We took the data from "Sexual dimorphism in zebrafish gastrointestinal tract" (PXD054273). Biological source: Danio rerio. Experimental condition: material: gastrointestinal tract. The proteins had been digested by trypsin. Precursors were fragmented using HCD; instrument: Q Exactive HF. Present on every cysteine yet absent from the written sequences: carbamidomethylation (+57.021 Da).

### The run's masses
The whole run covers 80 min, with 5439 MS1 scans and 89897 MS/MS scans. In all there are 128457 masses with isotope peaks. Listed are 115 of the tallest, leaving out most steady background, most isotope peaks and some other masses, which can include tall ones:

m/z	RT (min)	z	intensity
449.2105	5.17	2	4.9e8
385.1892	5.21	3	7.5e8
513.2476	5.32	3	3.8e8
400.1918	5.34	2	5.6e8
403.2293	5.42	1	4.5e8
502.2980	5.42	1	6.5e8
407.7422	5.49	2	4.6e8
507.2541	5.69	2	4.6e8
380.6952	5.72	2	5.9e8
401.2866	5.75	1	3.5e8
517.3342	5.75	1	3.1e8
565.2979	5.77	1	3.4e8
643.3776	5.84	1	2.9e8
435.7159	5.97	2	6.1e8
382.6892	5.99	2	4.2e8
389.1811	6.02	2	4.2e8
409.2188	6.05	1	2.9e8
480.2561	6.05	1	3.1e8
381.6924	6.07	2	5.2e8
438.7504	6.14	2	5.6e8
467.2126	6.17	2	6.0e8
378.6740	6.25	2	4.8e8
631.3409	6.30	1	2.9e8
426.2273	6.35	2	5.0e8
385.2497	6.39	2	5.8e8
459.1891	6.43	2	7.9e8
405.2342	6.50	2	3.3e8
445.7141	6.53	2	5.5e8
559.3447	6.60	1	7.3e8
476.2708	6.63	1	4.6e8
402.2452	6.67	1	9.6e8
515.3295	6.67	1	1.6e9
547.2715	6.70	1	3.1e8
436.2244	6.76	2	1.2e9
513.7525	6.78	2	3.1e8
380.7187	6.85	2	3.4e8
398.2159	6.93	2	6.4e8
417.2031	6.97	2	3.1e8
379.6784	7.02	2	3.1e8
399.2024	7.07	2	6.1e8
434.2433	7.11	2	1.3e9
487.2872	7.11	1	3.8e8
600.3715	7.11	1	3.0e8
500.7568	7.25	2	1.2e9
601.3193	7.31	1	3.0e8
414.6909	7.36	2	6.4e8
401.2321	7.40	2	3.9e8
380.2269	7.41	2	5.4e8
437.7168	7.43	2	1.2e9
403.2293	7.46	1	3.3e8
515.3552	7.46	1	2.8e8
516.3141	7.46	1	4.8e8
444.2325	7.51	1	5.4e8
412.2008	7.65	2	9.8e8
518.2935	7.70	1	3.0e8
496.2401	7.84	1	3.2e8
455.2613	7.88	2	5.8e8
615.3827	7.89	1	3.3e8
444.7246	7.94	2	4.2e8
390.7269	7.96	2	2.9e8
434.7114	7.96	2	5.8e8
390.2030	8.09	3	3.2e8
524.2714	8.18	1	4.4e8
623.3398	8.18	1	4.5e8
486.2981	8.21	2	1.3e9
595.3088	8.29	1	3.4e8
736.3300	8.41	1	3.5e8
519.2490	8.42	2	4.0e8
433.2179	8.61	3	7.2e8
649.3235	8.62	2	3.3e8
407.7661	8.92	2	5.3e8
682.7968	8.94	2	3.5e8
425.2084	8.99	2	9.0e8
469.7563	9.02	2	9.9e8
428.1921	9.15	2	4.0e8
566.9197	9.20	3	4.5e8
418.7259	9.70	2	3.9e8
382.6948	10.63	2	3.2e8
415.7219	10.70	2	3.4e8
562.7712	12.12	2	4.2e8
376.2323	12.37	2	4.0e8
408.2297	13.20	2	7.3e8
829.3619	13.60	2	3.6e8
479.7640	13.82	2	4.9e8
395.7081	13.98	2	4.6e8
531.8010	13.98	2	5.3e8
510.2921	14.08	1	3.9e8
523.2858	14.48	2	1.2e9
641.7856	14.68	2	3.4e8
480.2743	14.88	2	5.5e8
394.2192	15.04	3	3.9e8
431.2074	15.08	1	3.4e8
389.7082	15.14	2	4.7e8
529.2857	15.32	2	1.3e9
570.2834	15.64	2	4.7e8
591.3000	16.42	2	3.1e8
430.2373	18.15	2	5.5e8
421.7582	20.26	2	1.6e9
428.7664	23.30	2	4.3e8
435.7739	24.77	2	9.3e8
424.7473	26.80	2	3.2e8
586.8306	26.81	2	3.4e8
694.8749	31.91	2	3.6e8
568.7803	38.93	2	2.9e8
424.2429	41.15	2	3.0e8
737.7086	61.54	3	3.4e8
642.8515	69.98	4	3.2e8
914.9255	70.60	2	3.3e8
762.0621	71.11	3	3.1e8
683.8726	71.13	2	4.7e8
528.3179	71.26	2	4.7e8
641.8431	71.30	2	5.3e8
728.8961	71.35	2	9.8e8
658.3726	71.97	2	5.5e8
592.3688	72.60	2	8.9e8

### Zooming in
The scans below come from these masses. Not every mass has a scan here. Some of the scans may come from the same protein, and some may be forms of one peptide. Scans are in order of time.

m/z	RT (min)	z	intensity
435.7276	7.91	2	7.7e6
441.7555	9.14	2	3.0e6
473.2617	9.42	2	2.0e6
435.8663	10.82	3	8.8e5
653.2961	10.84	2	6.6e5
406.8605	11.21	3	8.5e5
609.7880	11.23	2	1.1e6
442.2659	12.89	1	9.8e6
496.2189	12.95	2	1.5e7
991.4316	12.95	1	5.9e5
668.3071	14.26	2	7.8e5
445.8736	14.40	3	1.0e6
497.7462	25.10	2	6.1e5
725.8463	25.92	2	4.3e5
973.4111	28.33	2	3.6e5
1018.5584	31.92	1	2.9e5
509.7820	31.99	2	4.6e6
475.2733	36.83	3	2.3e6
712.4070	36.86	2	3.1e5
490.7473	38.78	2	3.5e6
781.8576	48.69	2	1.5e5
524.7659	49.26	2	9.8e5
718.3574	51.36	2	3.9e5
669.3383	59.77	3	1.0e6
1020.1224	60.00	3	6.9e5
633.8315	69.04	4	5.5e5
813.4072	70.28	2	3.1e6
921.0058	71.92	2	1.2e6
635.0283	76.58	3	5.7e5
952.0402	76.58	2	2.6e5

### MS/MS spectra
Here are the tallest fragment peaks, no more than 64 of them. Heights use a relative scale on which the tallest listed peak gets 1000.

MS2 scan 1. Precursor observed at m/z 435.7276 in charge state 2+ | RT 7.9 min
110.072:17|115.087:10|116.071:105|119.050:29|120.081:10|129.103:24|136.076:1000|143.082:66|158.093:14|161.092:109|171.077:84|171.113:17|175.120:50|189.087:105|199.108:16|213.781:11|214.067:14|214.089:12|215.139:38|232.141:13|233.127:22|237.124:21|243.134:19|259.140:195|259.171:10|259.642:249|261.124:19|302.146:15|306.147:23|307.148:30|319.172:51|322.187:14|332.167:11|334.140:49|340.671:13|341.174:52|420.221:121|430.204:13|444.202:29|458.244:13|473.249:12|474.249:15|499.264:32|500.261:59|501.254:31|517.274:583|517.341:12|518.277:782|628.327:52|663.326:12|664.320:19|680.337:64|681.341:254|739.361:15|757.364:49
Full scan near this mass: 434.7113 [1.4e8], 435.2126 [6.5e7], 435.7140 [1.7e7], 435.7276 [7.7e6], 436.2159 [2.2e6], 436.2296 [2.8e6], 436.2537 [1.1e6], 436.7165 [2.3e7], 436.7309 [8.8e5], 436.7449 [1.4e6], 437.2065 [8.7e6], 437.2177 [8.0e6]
Sequence: IEALHCK
Confidence: 90%
Protein: Spliceosome associated factor 3, U4/U6 recycling protein (sart3, B3DJT0)
Identified fragments:
| m/z | ion |
|---|---|
| 110.072 | immonium H |
| 129.103 | y1-H2O+ |
| 215.139 | a2+ |
| 243.134 | b2+ |
| 306.147 | y5-NH3++ |
| 307.148 | y2+ |
| 444.202 | y3+ |
| 628.327 | y5+ |
| 739.361 | y6-H2O+ |
| 757.364 | y6+ |

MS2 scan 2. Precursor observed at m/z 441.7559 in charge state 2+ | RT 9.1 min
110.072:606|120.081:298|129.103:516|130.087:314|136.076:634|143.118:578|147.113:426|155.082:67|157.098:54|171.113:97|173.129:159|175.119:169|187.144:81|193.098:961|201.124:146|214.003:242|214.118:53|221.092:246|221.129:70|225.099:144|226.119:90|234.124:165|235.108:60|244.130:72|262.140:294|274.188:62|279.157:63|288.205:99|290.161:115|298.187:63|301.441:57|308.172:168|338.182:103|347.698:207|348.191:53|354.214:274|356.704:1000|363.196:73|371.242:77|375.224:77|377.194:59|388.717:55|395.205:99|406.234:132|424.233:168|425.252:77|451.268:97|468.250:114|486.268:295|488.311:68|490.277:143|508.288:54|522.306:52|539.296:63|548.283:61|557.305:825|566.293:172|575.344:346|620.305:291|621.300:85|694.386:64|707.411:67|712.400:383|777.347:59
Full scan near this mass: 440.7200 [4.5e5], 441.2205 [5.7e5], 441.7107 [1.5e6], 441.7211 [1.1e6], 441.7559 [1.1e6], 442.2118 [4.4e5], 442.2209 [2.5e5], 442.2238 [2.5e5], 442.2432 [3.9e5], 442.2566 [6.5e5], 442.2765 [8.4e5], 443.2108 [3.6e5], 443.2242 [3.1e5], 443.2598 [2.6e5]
Sequence: AVHSIIDK
Confidence: 99%
Protein: Polypeptide N-acetylgalactosaminyltransferase (galnt8a.1, A0A8M9PHA4)
Identified fragments:
| m/z | ion |
|---|---|
| 110.072 | immonium H |
| 129.103 | y1-H2O+ |
| 130.087 | y1-NH3+ |
| 143.118 | a2+ |
| 147.113 | y1+ |
| 171.113 | b2+ |
| 173.129 | internal-SI-CO |
| 201.124 | internal-SI |
| 225.099 | internal-HS |
| 244.130 | y2-H2O+ |
| 262.140 | y2+ |
| 290.161 | b3-H2O+ |
| 308.172 | b3+ |
| 338.182 | internal-HSI |
| 347.698 | y6-H2O++ |
| 348.191 | y6-NH3++ |
| 356.704 | y6++ |
| 375.224 | y3+ |
| 377.194 | b4-H2O+ |
| 395.205 | b4+ |
| 406.234 | y7++ |
| 451.268 | internal-HSII |
| 488.311 | y4+ |
| 490.277 | b5-H2O+ |
| 508.288 | b5+ |
| 575.344 | y5+ |
| 694.386 | y6-H2O+ |
| 712.400 | y6+ |

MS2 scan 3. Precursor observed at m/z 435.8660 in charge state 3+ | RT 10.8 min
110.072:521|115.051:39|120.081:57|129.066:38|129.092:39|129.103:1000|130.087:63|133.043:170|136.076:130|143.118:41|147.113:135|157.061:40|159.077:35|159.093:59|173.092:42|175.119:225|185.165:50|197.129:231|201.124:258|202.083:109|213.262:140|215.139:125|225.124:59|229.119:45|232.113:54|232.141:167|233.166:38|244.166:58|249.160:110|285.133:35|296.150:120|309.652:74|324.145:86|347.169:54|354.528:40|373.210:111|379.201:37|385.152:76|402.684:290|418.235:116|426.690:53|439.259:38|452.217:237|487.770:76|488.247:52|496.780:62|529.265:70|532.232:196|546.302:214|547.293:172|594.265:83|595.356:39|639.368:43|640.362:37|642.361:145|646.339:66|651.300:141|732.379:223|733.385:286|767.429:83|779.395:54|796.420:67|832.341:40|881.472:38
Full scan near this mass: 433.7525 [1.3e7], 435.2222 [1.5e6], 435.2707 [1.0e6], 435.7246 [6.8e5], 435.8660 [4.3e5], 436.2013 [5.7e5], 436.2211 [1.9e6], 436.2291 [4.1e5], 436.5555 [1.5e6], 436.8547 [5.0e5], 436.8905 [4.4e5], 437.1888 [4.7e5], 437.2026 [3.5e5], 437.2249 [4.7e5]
Sequence: ELCVADRDN[Deamidated]GR
Confidence: 99%
Protein: Peptidyl-glycine alpha-amidating monooxygenase isoform X1 (pam, A0A8M2B2D2)
Identified fragments:
| m/z | ion |
|---|---|
| 133.043 | immonium C(cam) |
| 175.119 | y1+ |
| 215.139 | a2+ |
| 225.124 | b2-H2O+ |
| 232.141 | y2+ |
| 309.652 | y5++ |
| 347.169 | y3+ |
| 385.152 | b3-H2O+ |
| 402.684 | y7++ |
| 452.217 | y8++ |
| 532.232 | y9++ |

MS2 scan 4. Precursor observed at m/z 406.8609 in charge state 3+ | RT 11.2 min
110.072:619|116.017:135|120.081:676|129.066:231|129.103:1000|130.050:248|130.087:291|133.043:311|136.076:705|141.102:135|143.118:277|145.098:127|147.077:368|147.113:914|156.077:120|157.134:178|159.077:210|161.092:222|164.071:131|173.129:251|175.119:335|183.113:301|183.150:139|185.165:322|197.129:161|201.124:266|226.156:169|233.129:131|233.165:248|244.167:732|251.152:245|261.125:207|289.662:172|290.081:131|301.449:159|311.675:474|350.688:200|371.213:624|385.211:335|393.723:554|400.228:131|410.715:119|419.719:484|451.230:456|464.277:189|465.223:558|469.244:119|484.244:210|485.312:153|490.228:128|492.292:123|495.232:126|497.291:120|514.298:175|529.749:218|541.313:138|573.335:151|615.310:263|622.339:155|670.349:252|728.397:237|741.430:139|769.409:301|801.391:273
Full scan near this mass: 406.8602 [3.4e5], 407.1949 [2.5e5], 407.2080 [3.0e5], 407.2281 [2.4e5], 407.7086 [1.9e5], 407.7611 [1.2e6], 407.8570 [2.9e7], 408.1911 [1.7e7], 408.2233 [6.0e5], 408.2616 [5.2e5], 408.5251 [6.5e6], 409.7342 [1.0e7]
Sequence: RVAHTGFCEAA
Confidence: 98%
Protein: Plasma retinol-binding protein II (rbp4, Q9PT95)
Identified fragments:
| m/z | ion |
|---|---|
| 110.072 | immonium H |
| 120.081 | b2-NH3++ |
| 133.043 | immonium C(cam) |
| 161.092 | y2+ |
| 311.675 | b6++ |
| 385.211 | b7++ |
| 464.277 | b4+ |
| 465.223 | b8++ |
| 529.749 | b9++ |
| 622.339 | b6+ |
| 769.409 | b7+ |

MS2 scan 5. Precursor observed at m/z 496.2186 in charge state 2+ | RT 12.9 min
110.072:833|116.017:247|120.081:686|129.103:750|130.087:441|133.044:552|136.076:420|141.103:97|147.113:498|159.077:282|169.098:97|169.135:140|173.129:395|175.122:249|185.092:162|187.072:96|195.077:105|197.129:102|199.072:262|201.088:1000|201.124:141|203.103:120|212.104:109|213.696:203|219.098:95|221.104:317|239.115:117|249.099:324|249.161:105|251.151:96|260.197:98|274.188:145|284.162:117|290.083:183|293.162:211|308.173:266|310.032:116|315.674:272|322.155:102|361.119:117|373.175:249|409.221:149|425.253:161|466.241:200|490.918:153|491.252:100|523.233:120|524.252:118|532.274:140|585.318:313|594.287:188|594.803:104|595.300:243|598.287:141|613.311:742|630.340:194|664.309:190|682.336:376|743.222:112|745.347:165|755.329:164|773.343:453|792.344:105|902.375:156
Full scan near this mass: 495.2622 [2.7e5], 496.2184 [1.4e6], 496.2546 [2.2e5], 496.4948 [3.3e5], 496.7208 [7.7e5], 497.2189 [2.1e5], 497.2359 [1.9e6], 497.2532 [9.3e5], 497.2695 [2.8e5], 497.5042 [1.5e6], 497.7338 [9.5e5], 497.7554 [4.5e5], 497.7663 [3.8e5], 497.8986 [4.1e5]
Sequence: VAHTGFCEA
Confidence: 99%
Protein: Plasma retinol-binding protein II (rbp4, Q9PT95)
Identified fragments:
| m/z | ion |
|---|---|
| 110.072 | immonium H |
| 120.081 | immonium F |
| 133.044 | immonium C(cam) |
| 201.088 | y2-H2O+ |
| 219.098 | y2+ |
| 308.173 | b3+ |
| 361.119 | y3-H2O+ |
| 409.221 | b4+ |
| 466.241 | b5+ |
| 585.318 | a6+ |
| 595.300 | b6-H2O+ |
| 613.311 | b6+ |
| 745.347 | a7+ |
| 755.329 | b7-H2O+ |
| 773.343 | b7+ |

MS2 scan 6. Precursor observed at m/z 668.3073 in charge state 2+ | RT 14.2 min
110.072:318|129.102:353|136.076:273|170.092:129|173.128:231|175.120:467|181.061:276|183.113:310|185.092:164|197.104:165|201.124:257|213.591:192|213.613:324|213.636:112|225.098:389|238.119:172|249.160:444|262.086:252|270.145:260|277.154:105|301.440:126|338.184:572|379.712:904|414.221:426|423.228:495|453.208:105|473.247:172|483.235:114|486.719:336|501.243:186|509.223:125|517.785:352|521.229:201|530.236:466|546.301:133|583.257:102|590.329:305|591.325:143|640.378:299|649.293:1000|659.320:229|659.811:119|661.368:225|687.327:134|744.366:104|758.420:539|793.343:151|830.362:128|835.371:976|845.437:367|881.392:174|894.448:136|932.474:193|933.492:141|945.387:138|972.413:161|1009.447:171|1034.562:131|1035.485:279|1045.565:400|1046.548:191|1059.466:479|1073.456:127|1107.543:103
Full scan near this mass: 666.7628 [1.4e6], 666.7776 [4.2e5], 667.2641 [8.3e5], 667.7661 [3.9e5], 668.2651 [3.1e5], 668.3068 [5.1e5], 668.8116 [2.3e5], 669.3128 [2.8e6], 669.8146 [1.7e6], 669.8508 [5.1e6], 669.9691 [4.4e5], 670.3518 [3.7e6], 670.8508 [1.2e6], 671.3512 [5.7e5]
Sequence: YISHWGAGSSDR
Confidence: 99%
Protein: Peptidyl-glycine alpha-amidating monooxygenase isoform X1 (pam, A0A8M2B2D2)
Identified fragments:
| m/z | ion |
|---|---|
| 110.072 | immonium H |
| 136.076 | immonium Y |
| 175.120 | y1+ |
| 249.160 | a2+ |
| 277.154 | b2+ |
| 338.184 | internal-ISH |
| 483.235 | b4-H2O+ |
| 486.719 | y9++ |
| 501.243 | b4+ |
| 521.229 | y5+ |
| 530.236 | y10++ |
| 649.293 | y7+ |
| 687.327 | b5+ |
| 835.371 | y8+ |
| 1059.466 | y10+ |

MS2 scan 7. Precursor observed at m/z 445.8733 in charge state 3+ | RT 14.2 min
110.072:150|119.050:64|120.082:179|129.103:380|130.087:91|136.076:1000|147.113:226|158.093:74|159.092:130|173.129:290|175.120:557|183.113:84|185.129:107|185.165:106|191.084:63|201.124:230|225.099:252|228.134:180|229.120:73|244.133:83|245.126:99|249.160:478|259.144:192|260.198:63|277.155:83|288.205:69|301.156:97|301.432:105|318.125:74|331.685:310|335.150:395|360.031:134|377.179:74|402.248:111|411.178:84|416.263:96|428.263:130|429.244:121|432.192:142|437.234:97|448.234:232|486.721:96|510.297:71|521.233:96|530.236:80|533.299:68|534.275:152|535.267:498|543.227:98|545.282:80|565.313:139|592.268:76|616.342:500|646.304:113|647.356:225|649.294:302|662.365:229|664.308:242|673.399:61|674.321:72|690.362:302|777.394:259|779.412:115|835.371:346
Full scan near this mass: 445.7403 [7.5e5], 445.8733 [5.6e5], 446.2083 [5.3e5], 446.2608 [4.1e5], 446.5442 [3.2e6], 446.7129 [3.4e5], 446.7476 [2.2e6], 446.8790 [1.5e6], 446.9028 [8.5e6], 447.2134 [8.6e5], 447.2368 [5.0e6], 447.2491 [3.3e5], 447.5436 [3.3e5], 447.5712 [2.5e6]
The same neutral mass as scan 6, in a different charge state and at about the same time. The peaks in common include that scan's b2+, y1+, y5+, y7+, y8+, y9++ and y10++.
Sequence: YISHWGAGSSDR
Confidence: 99%
Protein: Peptidyl-glycine alpha-amidating monooxygenase isoform X1 (pam, A0A8M2B2D2)
Identified fragments:
| m/z | ion |
|---|---|
| 110.072 | immonium H |
| 136.076 | immonium Y |
| 158.093 | y1-NH3+ |
| 159.092 | immonium W |
| 175.120 | y1+ |
| 249.160 | a2+ |
| 259.144 | b2-H2O+ |
| 277.155 | b2+ |
| 377.179 | y3+ |
| 411.178 | internal-SHW |
| 486.721 | y9++ |
| 521.233 | y5+ |
| 530.236 | y10++ |
| 592.268 | y6+ |
| 649.294 | y7+ |
| 835.371 | y8+ |

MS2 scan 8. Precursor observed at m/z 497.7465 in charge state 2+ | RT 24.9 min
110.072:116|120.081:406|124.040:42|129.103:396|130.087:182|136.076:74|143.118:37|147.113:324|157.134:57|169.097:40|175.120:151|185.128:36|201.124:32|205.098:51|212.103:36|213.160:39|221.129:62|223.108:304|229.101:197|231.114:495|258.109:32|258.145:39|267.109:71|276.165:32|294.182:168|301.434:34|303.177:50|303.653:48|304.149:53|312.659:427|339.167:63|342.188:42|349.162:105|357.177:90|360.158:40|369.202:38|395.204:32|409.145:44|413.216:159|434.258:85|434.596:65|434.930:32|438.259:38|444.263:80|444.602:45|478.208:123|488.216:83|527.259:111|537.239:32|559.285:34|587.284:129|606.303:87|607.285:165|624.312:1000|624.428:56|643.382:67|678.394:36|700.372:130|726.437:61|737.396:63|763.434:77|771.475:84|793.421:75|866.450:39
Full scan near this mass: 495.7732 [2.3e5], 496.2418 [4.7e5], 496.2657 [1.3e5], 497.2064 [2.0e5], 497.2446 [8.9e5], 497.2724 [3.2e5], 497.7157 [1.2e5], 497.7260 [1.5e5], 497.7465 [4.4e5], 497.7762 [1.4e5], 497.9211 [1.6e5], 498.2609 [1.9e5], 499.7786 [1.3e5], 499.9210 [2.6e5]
Sequence: no peptide assigned

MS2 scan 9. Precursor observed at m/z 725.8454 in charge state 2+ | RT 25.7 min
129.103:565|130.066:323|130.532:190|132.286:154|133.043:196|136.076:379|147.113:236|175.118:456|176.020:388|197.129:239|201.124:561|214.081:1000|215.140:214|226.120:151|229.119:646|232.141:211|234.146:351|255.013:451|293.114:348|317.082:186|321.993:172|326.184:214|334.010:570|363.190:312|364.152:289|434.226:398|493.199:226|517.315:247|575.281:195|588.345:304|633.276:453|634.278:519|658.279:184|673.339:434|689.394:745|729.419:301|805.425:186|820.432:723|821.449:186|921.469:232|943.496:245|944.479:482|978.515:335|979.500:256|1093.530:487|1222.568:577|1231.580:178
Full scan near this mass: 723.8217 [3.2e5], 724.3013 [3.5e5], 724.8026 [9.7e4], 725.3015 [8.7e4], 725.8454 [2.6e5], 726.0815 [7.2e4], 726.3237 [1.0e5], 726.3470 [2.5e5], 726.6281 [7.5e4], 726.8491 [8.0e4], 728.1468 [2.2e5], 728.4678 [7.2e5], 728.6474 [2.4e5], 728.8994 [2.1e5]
Sequence: VEEDGTMTATAIGR
Confidence: 99%
Protein: Plasma retinol-binding protein II (rbp4, Q9PT95)
Identified fragments:
| m/z | ion |
|---|---|
| 175.118 | y1+ |
| 201.124 | a2+ |
| 229.119 | b2+ |
| 232.141 | y2+ |
| 517.315 | y5+ |
| 588.345 | y6+ |
| 689.394 | y7+ |
| 820.432 | y8+ |
| 921.469 | y9+ |
| 978.515 | y10+ |
| 1093.530 | y11+ |
| 1222.568 | y12+ |

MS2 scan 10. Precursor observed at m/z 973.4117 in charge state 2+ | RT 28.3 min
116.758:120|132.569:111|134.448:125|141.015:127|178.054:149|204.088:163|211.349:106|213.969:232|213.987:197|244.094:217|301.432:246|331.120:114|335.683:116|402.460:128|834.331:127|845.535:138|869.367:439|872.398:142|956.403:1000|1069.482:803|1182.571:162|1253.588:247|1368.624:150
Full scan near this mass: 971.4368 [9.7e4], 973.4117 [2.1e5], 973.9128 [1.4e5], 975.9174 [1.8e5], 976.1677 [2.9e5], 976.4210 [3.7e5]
Sequence: DQSSCDALLSGSSTCETK
Confidence: 90%
Protein: Fibulin-1 (fbln1, O42182)
Identified fragments:
| m/z | ion |
|---|---|
| 244.094 | b2+ |
| 331.120 | b3+ |
| 869.367 | y8+ |
| 956.403 | y9+ |
| 1069.482 | y10+ |
| 1182.571 | y11+ |
| 1253.588 | y12+ |
| 1368.624 | y13+ |

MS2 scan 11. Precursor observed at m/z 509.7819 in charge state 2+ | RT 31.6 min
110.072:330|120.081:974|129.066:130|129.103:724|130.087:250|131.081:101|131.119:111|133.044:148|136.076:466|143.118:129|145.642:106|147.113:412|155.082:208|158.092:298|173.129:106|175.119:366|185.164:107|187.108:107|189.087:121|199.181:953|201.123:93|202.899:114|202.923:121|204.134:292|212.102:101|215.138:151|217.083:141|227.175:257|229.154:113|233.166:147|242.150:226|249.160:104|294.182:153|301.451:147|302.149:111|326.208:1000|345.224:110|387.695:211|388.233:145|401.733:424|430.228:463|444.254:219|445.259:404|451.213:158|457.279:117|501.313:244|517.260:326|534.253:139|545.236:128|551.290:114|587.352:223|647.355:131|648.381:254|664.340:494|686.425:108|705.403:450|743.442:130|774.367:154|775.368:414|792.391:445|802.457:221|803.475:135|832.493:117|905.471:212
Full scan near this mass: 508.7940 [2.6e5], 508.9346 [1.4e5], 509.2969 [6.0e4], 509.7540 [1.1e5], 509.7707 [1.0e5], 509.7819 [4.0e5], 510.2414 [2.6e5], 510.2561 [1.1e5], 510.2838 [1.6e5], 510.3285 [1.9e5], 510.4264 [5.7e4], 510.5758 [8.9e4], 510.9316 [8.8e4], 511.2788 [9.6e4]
Sequence: ILQFSPEGK
Confidence: 99%
Protein: Peptidyl-glycine alpha-amidating monooxygenase isoform X1 (pam, A0A8M2B2D2)
Identified fragments:
| m/z | ion |
|---|---|
| 120.081 | immonium F |
| 129.103 | y1-H2O+ |
| 130.087 | y1-NH3+ |
| 147.113 | y1+ |
| 187.108 | y2-NH3+ |
| 199.181 | a2+ |
| 204.134 | y2+ |
| 227.175 | b2+ |
| 387.695 | y7-H2O++ |
| 430.228 | y4+ |
| 517.260 | y5+ |
| 775.368 | y7-NH3+ |
| 792.391 | y7+ |
| 905.471 | y8+ |

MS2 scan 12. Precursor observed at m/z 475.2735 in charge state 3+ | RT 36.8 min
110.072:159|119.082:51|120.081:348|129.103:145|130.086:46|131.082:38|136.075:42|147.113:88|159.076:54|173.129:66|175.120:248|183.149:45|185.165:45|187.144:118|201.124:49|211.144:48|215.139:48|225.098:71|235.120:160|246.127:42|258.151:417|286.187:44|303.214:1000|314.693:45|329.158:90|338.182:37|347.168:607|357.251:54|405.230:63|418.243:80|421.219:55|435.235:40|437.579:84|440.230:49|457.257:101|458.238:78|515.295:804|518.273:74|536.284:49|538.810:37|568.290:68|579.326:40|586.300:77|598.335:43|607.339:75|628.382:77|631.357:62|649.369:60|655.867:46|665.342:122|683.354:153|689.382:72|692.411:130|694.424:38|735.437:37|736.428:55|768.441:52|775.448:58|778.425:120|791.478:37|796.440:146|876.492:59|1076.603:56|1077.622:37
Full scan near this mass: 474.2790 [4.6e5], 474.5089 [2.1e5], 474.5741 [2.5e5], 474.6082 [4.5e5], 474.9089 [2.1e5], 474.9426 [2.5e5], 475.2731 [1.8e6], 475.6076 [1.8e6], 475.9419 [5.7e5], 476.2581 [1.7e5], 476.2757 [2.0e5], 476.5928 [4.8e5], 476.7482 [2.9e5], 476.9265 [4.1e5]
Sequence: IPHSLTFLPDKR
Confidence: 99%
Protein: Peptidyl-glycine alpha-amidating monooxygenase isoform X1 (pam, A0A8M2B2D2)
Identified fragments:
| m/z | ion |
|---|---|
| 110.072 | immonium H |
| 120.081 | immonium F |
| 173.129 | internal-SL-CO |
| 175.120 | y1+ |
| 183.149 | a2+ |
| 187.144 | internal-LT-CO |
| 201.124 | internal-SL |
| 211.144 | b2+ |
| 215.139 | internal-LT |
| 225.098 | internal-HS |
| 235.120 | internal-PH |
| 258.151 | y4++ |
| 286.187 | y2-NH3+ |
| 303.214 | y2+ |
| 314.693 | y5++ |
| 338.182 | internal-HSL |
| 405.230 | y10+++ |
| 418.243 | y3+ |
| 435.235 | b4+ |
| 437.579 | y11+++ |
| 515.295 | y4+ |
| 536.284 | internal-PHSLT |
| 538.810 | y9++ |
| 598.335 | y10-H2O++ |
| 607.339 | y10++ |
| 628.382 | y5+ |
| 631.357 | b6-H2O+ |
| 649.369 | b6+ |
| 655.867 | y11++ |
| 683.354 | internal-PHSLTF |
| 768.441 | a7+ |
| 775.448 | y6+ |
| 778.425 | b7-H2O+ |
| 796.440 | b7+ |
| 876.492 | y7+ |
| 1076.603 | y9+ |

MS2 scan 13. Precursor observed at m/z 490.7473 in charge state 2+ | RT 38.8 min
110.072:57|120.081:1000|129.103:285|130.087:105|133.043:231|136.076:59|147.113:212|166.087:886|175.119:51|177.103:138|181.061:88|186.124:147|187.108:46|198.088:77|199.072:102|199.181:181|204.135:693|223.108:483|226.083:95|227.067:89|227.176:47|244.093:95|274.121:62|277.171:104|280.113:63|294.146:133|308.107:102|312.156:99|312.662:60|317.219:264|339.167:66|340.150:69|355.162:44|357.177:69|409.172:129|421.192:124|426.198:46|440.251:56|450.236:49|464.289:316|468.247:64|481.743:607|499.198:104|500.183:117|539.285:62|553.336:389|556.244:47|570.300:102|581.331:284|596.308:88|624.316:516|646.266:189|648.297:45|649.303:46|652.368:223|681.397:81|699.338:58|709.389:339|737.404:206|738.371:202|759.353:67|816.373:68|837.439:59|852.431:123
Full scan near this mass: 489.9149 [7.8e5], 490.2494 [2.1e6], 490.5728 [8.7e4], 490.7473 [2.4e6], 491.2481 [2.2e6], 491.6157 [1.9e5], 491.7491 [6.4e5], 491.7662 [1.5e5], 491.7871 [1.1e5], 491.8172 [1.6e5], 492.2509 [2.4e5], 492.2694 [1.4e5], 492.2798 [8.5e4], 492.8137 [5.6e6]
Sequence: QDICFLGK
Confidence: 99%
Protein: Plasma retinol-binding protein II (rbp4, Q9PT95)
Identified fragments:
| m/z | ion |
|---|---|
| 120.081 | immonium F |
| 129.103 | y1-H2O+ |
| 130.087 | y1-NH3+ |
| 133.043 | immonium C(cam) |
| 147.113 | y1+ |
| 186.124 | y2-H2O+ |
| 187.108 | y2-NH3+ |
| 204.135 | y2+ |
| 226.083 | b2-H2O+ |
| 227.067 | b2-NH3+ |
| 244.093 | b2+ |
| 274.121 | internal-IC |
| 280.113 | internal-CF-CO |
| 308.107 | internal-CF |
| 312.662 | y5++ |
| 317.219 | y3+ |
| 339.167 | b3-H2O+ |
| 340.150 | b3-NH3+ |
| 357.177 | b3+ |
| 421.192 | internal-ICF |
| 464.289 | y4+ |
| 481.743 | precursor-H2O++ |
| 499.198 | b4-H2O+ |
| 500.183 | b4-NH3+ |
| 624.316 | y5+ |
| 646.266 | b5-H2O+ |
| 737.404 | y6+ |
| 759.353 | b6-H2O+ |
| 816.373 | b7-H2O+ |
| 852.431 | y7+ |

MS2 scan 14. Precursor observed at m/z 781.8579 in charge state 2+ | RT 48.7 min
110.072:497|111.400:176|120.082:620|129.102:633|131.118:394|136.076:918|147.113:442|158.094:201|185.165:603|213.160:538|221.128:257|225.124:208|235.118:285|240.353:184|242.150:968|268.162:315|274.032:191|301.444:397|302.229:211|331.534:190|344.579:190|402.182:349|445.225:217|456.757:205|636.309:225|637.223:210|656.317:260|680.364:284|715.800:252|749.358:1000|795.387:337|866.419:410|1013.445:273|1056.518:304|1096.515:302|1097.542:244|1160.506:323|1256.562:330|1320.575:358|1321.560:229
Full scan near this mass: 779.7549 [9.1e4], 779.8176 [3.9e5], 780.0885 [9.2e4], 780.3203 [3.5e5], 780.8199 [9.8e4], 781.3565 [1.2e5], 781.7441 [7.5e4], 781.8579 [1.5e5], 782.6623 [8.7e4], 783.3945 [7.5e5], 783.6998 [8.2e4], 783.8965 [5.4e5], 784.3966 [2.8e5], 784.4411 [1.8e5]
Sequence: IQCFM[Oxidation]ADTGEFVK selected as M+1
Confidence: 99%
Protein: Peptidyl-glycine alpha-amidating monooxygenase isoform X1 (pam, A0A8M2B2D2)
Identified fragments:
| m/z | ion |
|---|---|
| 120.082 | immonium F |
| 129.102 | y1-H2O+ |
| 147.113 | y1+ |
| 225.124 | b2-NH3+ |
| 242.150 | b2+ |
| 402.182 | b3+ |
| 680.364 | y6+ |
| 715.800 | y12-H2O++ |
| 749.358 | precursor-CH4SO++ |
| 795.387 | y7+ |
| 866.419 | y8+ |
| 1013.445 | y9+ |
| 1160.506 | y10+ |
| 1256.562 | y11-CH4SO+ |
| 1320.575 | y11+ |

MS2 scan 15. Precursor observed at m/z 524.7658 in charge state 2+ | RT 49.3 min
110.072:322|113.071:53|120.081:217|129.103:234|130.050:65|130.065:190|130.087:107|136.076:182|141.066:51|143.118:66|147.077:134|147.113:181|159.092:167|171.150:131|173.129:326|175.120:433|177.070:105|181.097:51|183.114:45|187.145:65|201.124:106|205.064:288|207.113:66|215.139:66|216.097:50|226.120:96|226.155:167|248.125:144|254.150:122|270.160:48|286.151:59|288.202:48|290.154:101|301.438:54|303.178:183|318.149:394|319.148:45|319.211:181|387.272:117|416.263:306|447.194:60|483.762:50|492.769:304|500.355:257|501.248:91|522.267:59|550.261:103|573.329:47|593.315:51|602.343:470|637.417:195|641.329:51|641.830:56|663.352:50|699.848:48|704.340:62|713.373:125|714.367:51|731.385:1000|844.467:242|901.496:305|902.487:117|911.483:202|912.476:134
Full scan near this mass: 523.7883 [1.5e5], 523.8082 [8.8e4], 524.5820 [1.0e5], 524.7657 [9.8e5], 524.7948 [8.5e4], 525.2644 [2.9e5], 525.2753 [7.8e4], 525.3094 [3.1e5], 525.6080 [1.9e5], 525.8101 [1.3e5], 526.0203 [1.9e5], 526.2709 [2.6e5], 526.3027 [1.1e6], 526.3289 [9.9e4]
Sequence: M[Oxidation]GIEWLQR
Confidence: 99%
Protein: Interferon-induced very large GTPase 1 (zmp:0000000606, A0AC58IH78)
Identified fragments:
| m/z | ion |
|---|---|
| 141.066 | b2-CH4SO+ |
| 159.092 | immonium W |
| 175.120 | y1+ |
| 177.070 | a2+ |
| 205.064 | b2+ |
| 254.150 | b3-CH4SO+ |
| 286.151 | y2-NH3+ |
| 290.154 | a3+ |
| 303.178 | y2+ |
| 318.149 | b3+ |
| 416.263 | y3+ |
| 447.194 | b4+ |
| 492.769 | precursor-CH4SO++ |
| 602.343 | y4+ |
| 713.373 | y5-H2O+ |
| 731.385 | y5+ |
| 844.467 | y6+ |
| 901.496 | y7+ |

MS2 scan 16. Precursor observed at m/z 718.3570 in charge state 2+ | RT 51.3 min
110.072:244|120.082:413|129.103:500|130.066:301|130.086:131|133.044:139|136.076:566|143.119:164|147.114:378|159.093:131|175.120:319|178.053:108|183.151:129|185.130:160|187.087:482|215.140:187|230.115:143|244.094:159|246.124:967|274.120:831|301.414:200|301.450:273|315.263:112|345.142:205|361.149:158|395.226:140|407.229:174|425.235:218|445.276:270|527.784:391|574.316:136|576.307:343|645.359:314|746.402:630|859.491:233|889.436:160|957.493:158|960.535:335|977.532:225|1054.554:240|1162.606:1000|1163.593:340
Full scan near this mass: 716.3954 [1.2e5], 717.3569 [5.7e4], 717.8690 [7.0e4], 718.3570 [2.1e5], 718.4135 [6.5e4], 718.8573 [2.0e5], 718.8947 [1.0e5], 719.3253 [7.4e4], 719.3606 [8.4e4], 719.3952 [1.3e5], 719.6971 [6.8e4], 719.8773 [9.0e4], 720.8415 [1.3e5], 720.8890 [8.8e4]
Sequence: SWSDTITAEGLQK
Confidence: 99%
Protein: FACT complex subunit (supt16h, A5A4L9)
Identified fragments:
| m/z | ion |
|---|---|
| 129.103 | y1-H2O+ |
| 130.086 | y1-NH3+ |
| 147.114 | y1+ |
| 159.093 | immonium W |
| 215.140 | internal-TI |
| 246.124 | a2+ |
| 274.120 | b2+ |
| 361.149 | b3+ |
| 445.276 | y4+ |
| 574.316 | y5+ |
| 645.359 | y6+ |
| 746.402 | y7+ |
| 859.491 | y8+ |
| 960.535 | y9+ |
| 1162.606 | y11+ |

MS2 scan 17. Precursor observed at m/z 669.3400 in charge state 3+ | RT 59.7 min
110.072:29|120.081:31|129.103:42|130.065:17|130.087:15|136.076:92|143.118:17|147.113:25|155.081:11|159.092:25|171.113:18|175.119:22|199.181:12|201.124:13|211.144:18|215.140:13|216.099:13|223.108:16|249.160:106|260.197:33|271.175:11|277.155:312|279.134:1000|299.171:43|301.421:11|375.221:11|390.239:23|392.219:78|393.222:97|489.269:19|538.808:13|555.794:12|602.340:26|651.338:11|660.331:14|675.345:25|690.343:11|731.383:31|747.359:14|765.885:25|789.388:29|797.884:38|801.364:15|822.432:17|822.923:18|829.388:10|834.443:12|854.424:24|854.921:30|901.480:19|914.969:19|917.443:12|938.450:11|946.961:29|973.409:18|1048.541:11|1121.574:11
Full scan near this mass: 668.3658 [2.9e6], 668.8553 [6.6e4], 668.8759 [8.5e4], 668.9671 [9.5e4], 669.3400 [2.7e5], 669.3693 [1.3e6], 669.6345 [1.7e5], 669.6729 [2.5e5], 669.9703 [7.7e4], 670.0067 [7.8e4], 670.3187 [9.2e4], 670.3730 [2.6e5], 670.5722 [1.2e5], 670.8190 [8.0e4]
Sequence: LGQLTDADKM[Dioxidation]GIEWLQR
Confidence: 40%
Protein: Interferon-induced very large GTPase 1 (zmp:0000000606, A0AC58IH78), if the peptide is right
Identified fragments:
| m/z | ion |
|---|---|
| 143.118 | a2+ |
| 159.092 | immonium W |
| 171.113 | b2+ |
| 175.119 | y1+ |
| 271.175 | a3+ |
| 299.171 | b3+ |
| 602.340 | y4+ |
| 731.383 | y5+ |
| 747.359 | y12++ |
| 797.884 | y13++ |
| 854.424 | y14++ |
| 854.921 | y14++ M+1 |
| 901.480 | y7+ |
| 938.450 | y16-NH3++ |
| 946.961 | y16++ |

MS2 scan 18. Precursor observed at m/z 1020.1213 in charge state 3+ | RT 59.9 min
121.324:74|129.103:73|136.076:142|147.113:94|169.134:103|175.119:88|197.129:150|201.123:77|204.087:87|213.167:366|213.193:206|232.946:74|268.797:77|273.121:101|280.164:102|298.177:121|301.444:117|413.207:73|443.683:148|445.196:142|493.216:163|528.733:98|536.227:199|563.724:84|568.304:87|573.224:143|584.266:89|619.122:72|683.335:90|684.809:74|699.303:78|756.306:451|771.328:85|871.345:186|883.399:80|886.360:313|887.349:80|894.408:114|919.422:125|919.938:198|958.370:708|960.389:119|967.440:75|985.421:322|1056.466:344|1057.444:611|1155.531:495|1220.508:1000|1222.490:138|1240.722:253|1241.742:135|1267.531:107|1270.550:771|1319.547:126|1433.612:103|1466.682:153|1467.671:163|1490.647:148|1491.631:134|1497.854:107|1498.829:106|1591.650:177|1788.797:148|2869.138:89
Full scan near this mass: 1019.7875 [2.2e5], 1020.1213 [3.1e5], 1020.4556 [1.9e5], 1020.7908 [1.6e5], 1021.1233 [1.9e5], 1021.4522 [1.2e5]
Sequence: HFCQPTDVAVDPVTGNVYVSDGYCNSR selected as M+1
Confidence: 99%
Protein: Peptidyl-glycine alpha-amidating monooxygenase isoform X1 (pam, A0A8M2B2D2)
Identified fragments:
| m/z | ion |
|---|---|
| 136.076 | immonium Y |
| 169.134 | internal-PV-CO |
| 175.119 | y1+ |
| 197.129 | internal-PV |
| 201.123 | internal-VT |
| 273.121 | internal-TGN |
| 280.164 | internal-PVT-H2O |
| 298.177 | internal-PVT |
| 413.207 | internal-PTDV |
| 443.683 | b7++ |
| 493.216 | b8++ |
| 528.733 | b9++ |
| 536.227 | y4+ |
| 573.224 | b4+ |
| 756.306 | y6+ |
| 771.328 | b6+ |
| 871.345 | y7+ |
| 886.360 | b7+ |
| 894.408 | y16++ |
| 919.422 | b17++ |
| 958.370 | y8+ |
| 985.421 | b8+ |
| 1056.466 | b9+ |
| 1057.444 | y9+ |
| 1155.531 | b10+ |
| 1220.508 | y10+ |
| 1270.550 | b11+ |
| 1319.547 | y11+ |
| 1433.612 | y12+ |
| 1466.682 | b13+ |
| 1490.647 | y13+ |

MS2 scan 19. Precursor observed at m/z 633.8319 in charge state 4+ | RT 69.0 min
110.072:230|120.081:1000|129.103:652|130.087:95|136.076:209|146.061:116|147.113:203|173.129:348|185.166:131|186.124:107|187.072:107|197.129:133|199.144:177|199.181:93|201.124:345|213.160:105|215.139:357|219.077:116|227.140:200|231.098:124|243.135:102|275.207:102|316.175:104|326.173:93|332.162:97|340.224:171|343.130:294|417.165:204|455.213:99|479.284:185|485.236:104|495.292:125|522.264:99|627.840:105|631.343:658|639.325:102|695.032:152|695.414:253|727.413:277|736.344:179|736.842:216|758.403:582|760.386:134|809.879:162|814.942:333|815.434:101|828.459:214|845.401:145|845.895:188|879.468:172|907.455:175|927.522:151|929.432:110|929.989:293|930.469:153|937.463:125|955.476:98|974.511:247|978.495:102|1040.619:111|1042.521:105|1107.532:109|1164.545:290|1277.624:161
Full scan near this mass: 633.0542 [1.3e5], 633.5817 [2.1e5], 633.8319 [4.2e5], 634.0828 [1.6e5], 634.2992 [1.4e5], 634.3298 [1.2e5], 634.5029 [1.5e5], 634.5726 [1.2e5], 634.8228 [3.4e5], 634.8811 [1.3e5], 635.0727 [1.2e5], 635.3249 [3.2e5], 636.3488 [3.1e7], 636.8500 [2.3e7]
Sequence: LSGN[Deamidated]GKDQQLLVLGEAFEPGSDKK selected as M+1
Confidence: 85%
Protein: Peptidyl-glycine alpha-amidating monooxygenase isoform X1 (pam, A0A8M2B2D2)
Identified fragments:
| m/z | ion |
|---|---|
| 120.081 | immonium F |
| 129.103 | y1-H2O+ |
| 130.087 | y1-NH3+ |
| 147.113 | y1+ |
| 173.129 | a2+ |
| 201.124 | b2+ |
| 275.207 | y2+ |
| 316.175 | y6++ |
| 485.236 | internal-DQQL |
| 627.840 | b12++ |
| 631.343 | y6+ |
| 639.325 | y12++ |
| 760.386 | y7+ |
| 907.455 | y8+ |
| 929.432 | b9+ |
| 978.495 | y9+ |
| 1042.521 | b10+ |
| 1107.532 | y10+ |
| 1164.545 | y11+ |

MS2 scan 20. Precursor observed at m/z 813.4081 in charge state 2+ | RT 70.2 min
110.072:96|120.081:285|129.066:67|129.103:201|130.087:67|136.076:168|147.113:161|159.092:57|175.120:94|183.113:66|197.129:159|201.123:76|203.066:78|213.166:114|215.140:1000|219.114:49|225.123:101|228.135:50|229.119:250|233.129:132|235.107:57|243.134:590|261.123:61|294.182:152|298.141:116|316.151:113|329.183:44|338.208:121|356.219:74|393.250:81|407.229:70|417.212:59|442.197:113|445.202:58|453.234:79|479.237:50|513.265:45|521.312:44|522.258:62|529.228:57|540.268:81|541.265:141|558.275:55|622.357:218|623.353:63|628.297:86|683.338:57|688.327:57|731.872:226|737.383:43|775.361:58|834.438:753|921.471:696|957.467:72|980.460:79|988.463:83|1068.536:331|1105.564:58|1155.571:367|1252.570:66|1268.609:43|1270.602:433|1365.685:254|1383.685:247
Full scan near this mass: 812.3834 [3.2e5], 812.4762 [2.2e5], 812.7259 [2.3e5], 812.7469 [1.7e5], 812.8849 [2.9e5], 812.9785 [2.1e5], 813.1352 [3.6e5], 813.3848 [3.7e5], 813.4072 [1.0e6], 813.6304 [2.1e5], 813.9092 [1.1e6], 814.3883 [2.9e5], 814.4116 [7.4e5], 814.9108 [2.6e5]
Sequence: EILDSFSPDTQVFK
Confidence: 99%
Protein: Peptidyl-glycine alpha-amidating monooxygenase isoform X1 (pam, A0A8M2B2D2)
Identified fragments:
| m/z | ion |
|---|---|
| 120.081 | immonium F |
| 129.103 | y1-H2O+ |
| 130.087 | y1-NH3+ |
| 147.113 | y1+ |
| 201.123 | internal-LD-CO |
| 203.066 | internal-DS |
| 215.140 | a2+ |
| 225.123 | b2-H2O+ |
| 228.135 | internal-QV |
| 229.119 | internal-LD |
| 235.107 | internal-SF |
| 243.134 | b2+ |
| 294.182 | y2+ |
| 298.141 | internal-LDS-H2O |
| 316.151 | internal-LDS |
| 329.183 | internal-TQV |
| 338.208 | b3-H2O+ |
| 356.219 | b3+ |
| 393.250 | y3+ |
| 442.197 | internal-PDTQ |
| 453.234 | b4-H2O+ |
| 521.312 | y4+ |
| 540.268 | b5-H2O+ |
| 541.265 | internal-PDTQV |
| 558.275 | b5+ |
| 622.357 | y5+ |
| 683.338 | y12-H2O++ |
| 688.327 | internal-PDTQVF |
| 737.383 | y6+ |
| 834.438 | y7+ |
| 921.471 | y8+ |
| 1068.536 | y9+ |
| 1155.571 | y10+ |
| 1270.602 | y11+ |
| 1383.685 | y12+ |

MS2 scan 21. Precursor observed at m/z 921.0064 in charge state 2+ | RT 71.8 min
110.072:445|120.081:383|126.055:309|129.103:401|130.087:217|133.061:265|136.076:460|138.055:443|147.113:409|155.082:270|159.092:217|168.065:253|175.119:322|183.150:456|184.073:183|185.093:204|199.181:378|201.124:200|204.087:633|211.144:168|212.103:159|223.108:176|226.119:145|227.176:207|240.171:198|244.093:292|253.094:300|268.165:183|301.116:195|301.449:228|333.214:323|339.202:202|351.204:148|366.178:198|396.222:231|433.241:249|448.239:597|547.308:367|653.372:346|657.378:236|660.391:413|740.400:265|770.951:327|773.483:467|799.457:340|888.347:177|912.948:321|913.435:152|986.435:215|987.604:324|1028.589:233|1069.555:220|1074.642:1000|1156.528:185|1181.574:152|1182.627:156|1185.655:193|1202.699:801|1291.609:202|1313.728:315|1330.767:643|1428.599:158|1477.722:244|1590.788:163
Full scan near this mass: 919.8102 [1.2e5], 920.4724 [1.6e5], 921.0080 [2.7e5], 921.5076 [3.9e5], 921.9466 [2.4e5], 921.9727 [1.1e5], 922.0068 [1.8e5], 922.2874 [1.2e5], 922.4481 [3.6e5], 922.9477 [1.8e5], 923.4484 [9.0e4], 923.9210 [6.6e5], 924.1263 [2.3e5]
Sequence: DQGPIQQSTILLVDSVK
Confidence: 99%
Protein: Peptidyl-glycine alpha-amidating monooxygenase isoform X1 (pam, A0A8M2B2D2)
Identified fragments:
| m/z | ion |
|---|---|
| 129.103 | y1-H2O+ |
| 130.087 | y1-NH3+ |
| 147.113 | y1+ |
| 244.093 | b2+ |
| 268.165 | internal-GPI |
| 301.116 | b3+ |
| 333.214 | y3+ |
| 339.202 | internal-PIQ |
| 396.222 | internal-QGPI |
| 448.239 | y4+ |
| 547.308 | y5+ |
| 657.378 | y12-NH3++ |
| 660.391 | y6+ |
| 770.951 | y14++ |
| 773.483 | y7+ |
| 799.457 | y15++ |
| 987.604 | y9+ |
| 1074.642 | y10+ |
| 1185.655 | y11-NH3+ |
| 1202.699 | y11+ |
| 1313.728 | y12-NH3+ |
| 1330.767 | y12+ |
Probable co-eluting peptide: HDLSVNEEGSQTISAQK/2 at m/z 921.94, with b2+ 253.094, b3+ 366.178, y4+ 433.241, y12+ 1291.609, y14+ 1477.722, y15+ 1590.788

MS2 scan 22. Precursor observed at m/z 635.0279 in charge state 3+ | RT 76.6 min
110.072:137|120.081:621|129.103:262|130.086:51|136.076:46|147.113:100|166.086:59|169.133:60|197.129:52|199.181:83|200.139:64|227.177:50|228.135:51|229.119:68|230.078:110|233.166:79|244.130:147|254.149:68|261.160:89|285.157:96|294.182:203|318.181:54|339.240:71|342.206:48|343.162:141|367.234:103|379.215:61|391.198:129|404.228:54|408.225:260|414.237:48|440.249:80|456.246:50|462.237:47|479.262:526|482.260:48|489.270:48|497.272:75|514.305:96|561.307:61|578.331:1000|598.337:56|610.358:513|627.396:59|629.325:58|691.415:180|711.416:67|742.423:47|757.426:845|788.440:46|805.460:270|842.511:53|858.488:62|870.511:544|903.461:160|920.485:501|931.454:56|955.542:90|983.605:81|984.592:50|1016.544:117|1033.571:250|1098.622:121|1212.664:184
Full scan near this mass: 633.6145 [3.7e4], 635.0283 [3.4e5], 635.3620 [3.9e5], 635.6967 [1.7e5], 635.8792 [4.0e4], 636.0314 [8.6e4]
Sequence: KDPVGLFLLDNIVANFK
Confidence: 99%
Protein: Plasma retinol-binding protein II (rbp4, Q9PT95)
Identified fragments:
| m/z | ion |
|---|---|
| 120.081 | immonium F |
| 129.103 | y1-H2O+ |
| 130.086 | y1-NH3+ |
| 147.113 | y1+ |
| 169.133 | internal-PV-CO |
| 197.129 | internal-PV |
| 199.181 | internal-LL-CO |
| 200.139 | internal-NI-CO |
| 227.177 | internal-LL |
| 228.135 | internal-NI |
| 229.119 | internal-LD |
| 230.078 | internal-DN |
| 233.166 | internal-LF-CO |
| 244.130 | b2+ |
| 254.149 | internal-PVG |
| 261.160 | internal-LF |
| 285.157 | internal-VAN |
| 294.182 | y2+ |
| 318.181 | internal-GLF |
| 343.162 | internal-LDN |
| 367.234 | internal-PVGL |
| 379.215 | b7++ |
| 391.198 | y3-NH3+ |
| 408.225 | y3+ |
| 440.249 | b4+ |
| 456.246 | internal-LLDN |
| 462.237 | y4-NH3+ |
| 479.262 | y4+ |
| 489.270 | internal-FLLD |
| 497.272 | b5+ |
| 514.305 | internal-PVGLF |
| 561.307 | y5-NH3+ |
| 578.331 | y5+ |
| 610.358 | b6+ |
| 691.415 | y6+ |
| 757.426 | b7+ |
| 805.460 | y7+ |
| 842.511 | a8+ |
| 870.511 | b8+ |
| 903.461 | y8-NH3+ |
| 920.485 | y8+ |
| 1016.544 | y9-NH3+ |
| 1033.571 | y9+ |
| 1098.622 | b10+ |
| 1212.664 | b11+ |

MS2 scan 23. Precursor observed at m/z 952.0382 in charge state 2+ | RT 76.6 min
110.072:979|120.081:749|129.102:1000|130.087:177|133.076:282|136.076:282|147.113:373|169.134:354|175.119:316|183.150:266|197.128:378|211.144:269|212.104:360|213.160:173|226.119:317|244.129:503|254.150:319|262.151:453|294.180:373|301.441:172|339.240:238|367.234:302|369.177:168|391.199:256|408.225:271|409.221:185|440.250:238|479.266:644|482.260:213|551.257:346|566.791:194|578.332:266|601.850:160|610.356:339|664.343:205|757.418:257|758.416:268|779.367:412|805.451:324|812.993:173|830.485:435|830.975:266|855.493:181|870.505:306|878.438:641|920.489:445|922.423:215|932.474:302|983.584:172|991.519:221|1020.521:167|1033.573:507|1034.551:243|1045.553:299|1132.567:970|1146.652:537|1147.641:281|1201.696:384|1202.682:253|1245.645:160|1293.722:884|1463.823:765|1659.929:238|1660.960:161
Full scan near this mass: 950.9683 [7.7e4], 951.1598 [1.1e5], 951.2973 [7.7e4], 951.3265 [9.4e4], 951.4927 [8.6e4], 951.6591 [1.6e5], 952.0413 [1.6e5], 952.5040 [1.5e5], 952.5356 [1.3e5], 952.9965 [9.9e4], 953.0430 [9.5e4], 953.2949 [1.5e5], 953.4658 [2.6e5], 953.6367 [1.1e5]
Same neutral mass as scan 22, in a different charge state and at about the same time. Recurring here: scan 22's y1+, y2+, y3+, y4+, y5+, y7+, y8+ and y9+.
Sequence: KDPVGLFLLDNIVANFK
Confidence: 99%
Protein: Plasma retinol-binding protein II (rbp4, Q9PT95)
Identified fragments:
| m/z | ion |
|---|---|
| 120.081 | immonium F |
| 129.102 | y1-H2O+ |
| 130.087 | y1-NH3+ |
| 147.113 | y1+ |
| 169.134 | internal-PV-CO |
| 197.128 | internal-PV |
| 213.160 | internal-IV |
| 226.119 | b2-H2O+ |
| 244.129 | b2+ |
| 254.150 | internal-PVG |
| 294.180 | y2+ |
| 367.234 | internal-PVGL |
| 369.177 | internal-DPVG |
| 391.199 | y3-NH3+ |
| 408.225 | y3+ |
| 440.250 | b4+ |
| 479.266 | y4+ |
| 578.332 | y5+ |
| 610.356 | b6+ |
| 757.418 | b7+ |
| 805.451 | y7+ |
| 830.485 | y15++ |
| 870.505 | b8+ |
| 920.489 | y8+ |
| 983.584 | b9+ |
| 1033.573 | y9+ |
| 1146.652 | y10+ |
| 1293.722 | y11+ |
| 1463.823 | y13+ |
| 1659.929 | y15+ |

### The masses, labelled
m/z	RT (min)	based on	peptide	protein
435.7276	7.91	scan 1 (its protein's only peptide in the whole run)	IEALHCK	sart3 (rests on one peptide)
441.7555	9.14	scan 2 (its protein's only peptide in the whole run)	AVHSIIDK	galnt8a.1 (rests on one peptide)
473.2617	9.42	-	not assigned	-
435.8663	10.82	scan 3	ELCVADRDN[Deamidated]GR	pam
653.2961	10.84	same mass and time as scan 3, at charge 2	ELCVADRDN[Deamidated]GR	pam
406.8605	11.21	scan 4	RVAHTGFCEAA	rbp4
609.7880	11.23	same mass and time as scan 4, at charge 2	RVAHTGFCEAA	rbp4
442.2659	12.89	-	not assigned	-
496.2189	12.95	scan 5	VAHTGFCEA	rbp4
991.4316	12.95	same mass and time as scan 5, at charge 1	VAHTGFCEA	rbp4
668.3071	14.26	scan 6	YISHWGAGSSDR	pam
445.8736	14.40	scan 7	YISHWGAGSSDR	pam
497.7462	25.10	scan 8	not assigned	-
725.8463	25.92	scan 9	VEEDGTMTATAIGR	rbp4
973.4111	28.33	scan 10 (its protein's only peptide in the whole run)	DQSSCDALLSGSSTCETK	fbln1 (rests on one peptide)
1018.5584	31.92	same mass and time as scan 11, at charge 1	ILQFSPEGK	pam
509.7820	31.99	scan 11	ILQFSPEGK	pam
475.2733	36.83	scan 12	IPHSLTFLPDKR	pam
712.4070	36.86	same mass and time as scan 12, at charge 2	IPHSLTFLPDKR	pam
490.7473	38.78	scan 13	QDICFLGK	rbp4
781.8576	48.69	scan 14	IQCFM[Oxidation]ADTGEFVK selected as M+1	pam
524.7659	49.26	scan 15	M[Oxidation]GIEWLQR	Interferon-induced very large GTPase 1 (A0AC58IH78)
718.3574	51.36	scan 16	SWSDTITAEGLQK	supt16h
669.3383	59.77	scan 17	LGQLTDADKM[Dioxidation]GIEWLQR (only a guess)	Interferon-induced very large GTPase 1 (A0AC58IH78), if the peptide is right
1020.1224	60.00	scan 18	HFCQPTDVAVDPVTGNVYVSDGYCNSR selected as M+1	pam
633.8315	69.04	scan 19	LSGN[Deamidated]GKDQQLLVLGEAFEPGSDKK selected as M+1	pam
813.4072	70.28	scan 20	EILDSFSPDTQVFK	pam
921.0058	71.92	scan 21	DQGPIQQSTILLVDSVK	pam
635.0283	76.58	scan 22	KDPVGLFLLDNIVANFK	rbp4
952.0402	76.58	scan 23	KDPVGLFLLDNIVANFK	rbp4

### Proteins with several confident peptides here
- Scans 3, 6, 7, 11, 12, 14, 18, 19, 20 and 21: 9 peptides of Peptidyl-glycine alpha-amidating monooxygenase isoform X1 (pam, A0A8M2B2D2). These scans cover residues 544-560, 599-670, 678-713 and 763-776 of its 1010 residues.
- Scans 4, 5, 9, 13, 22 and 23: 5 peptides of Plasma retinol-binding protein II (rbp4, Q9PT95). These scans cover residues 45-75, 172-179 and 182-192 of its 192 residues.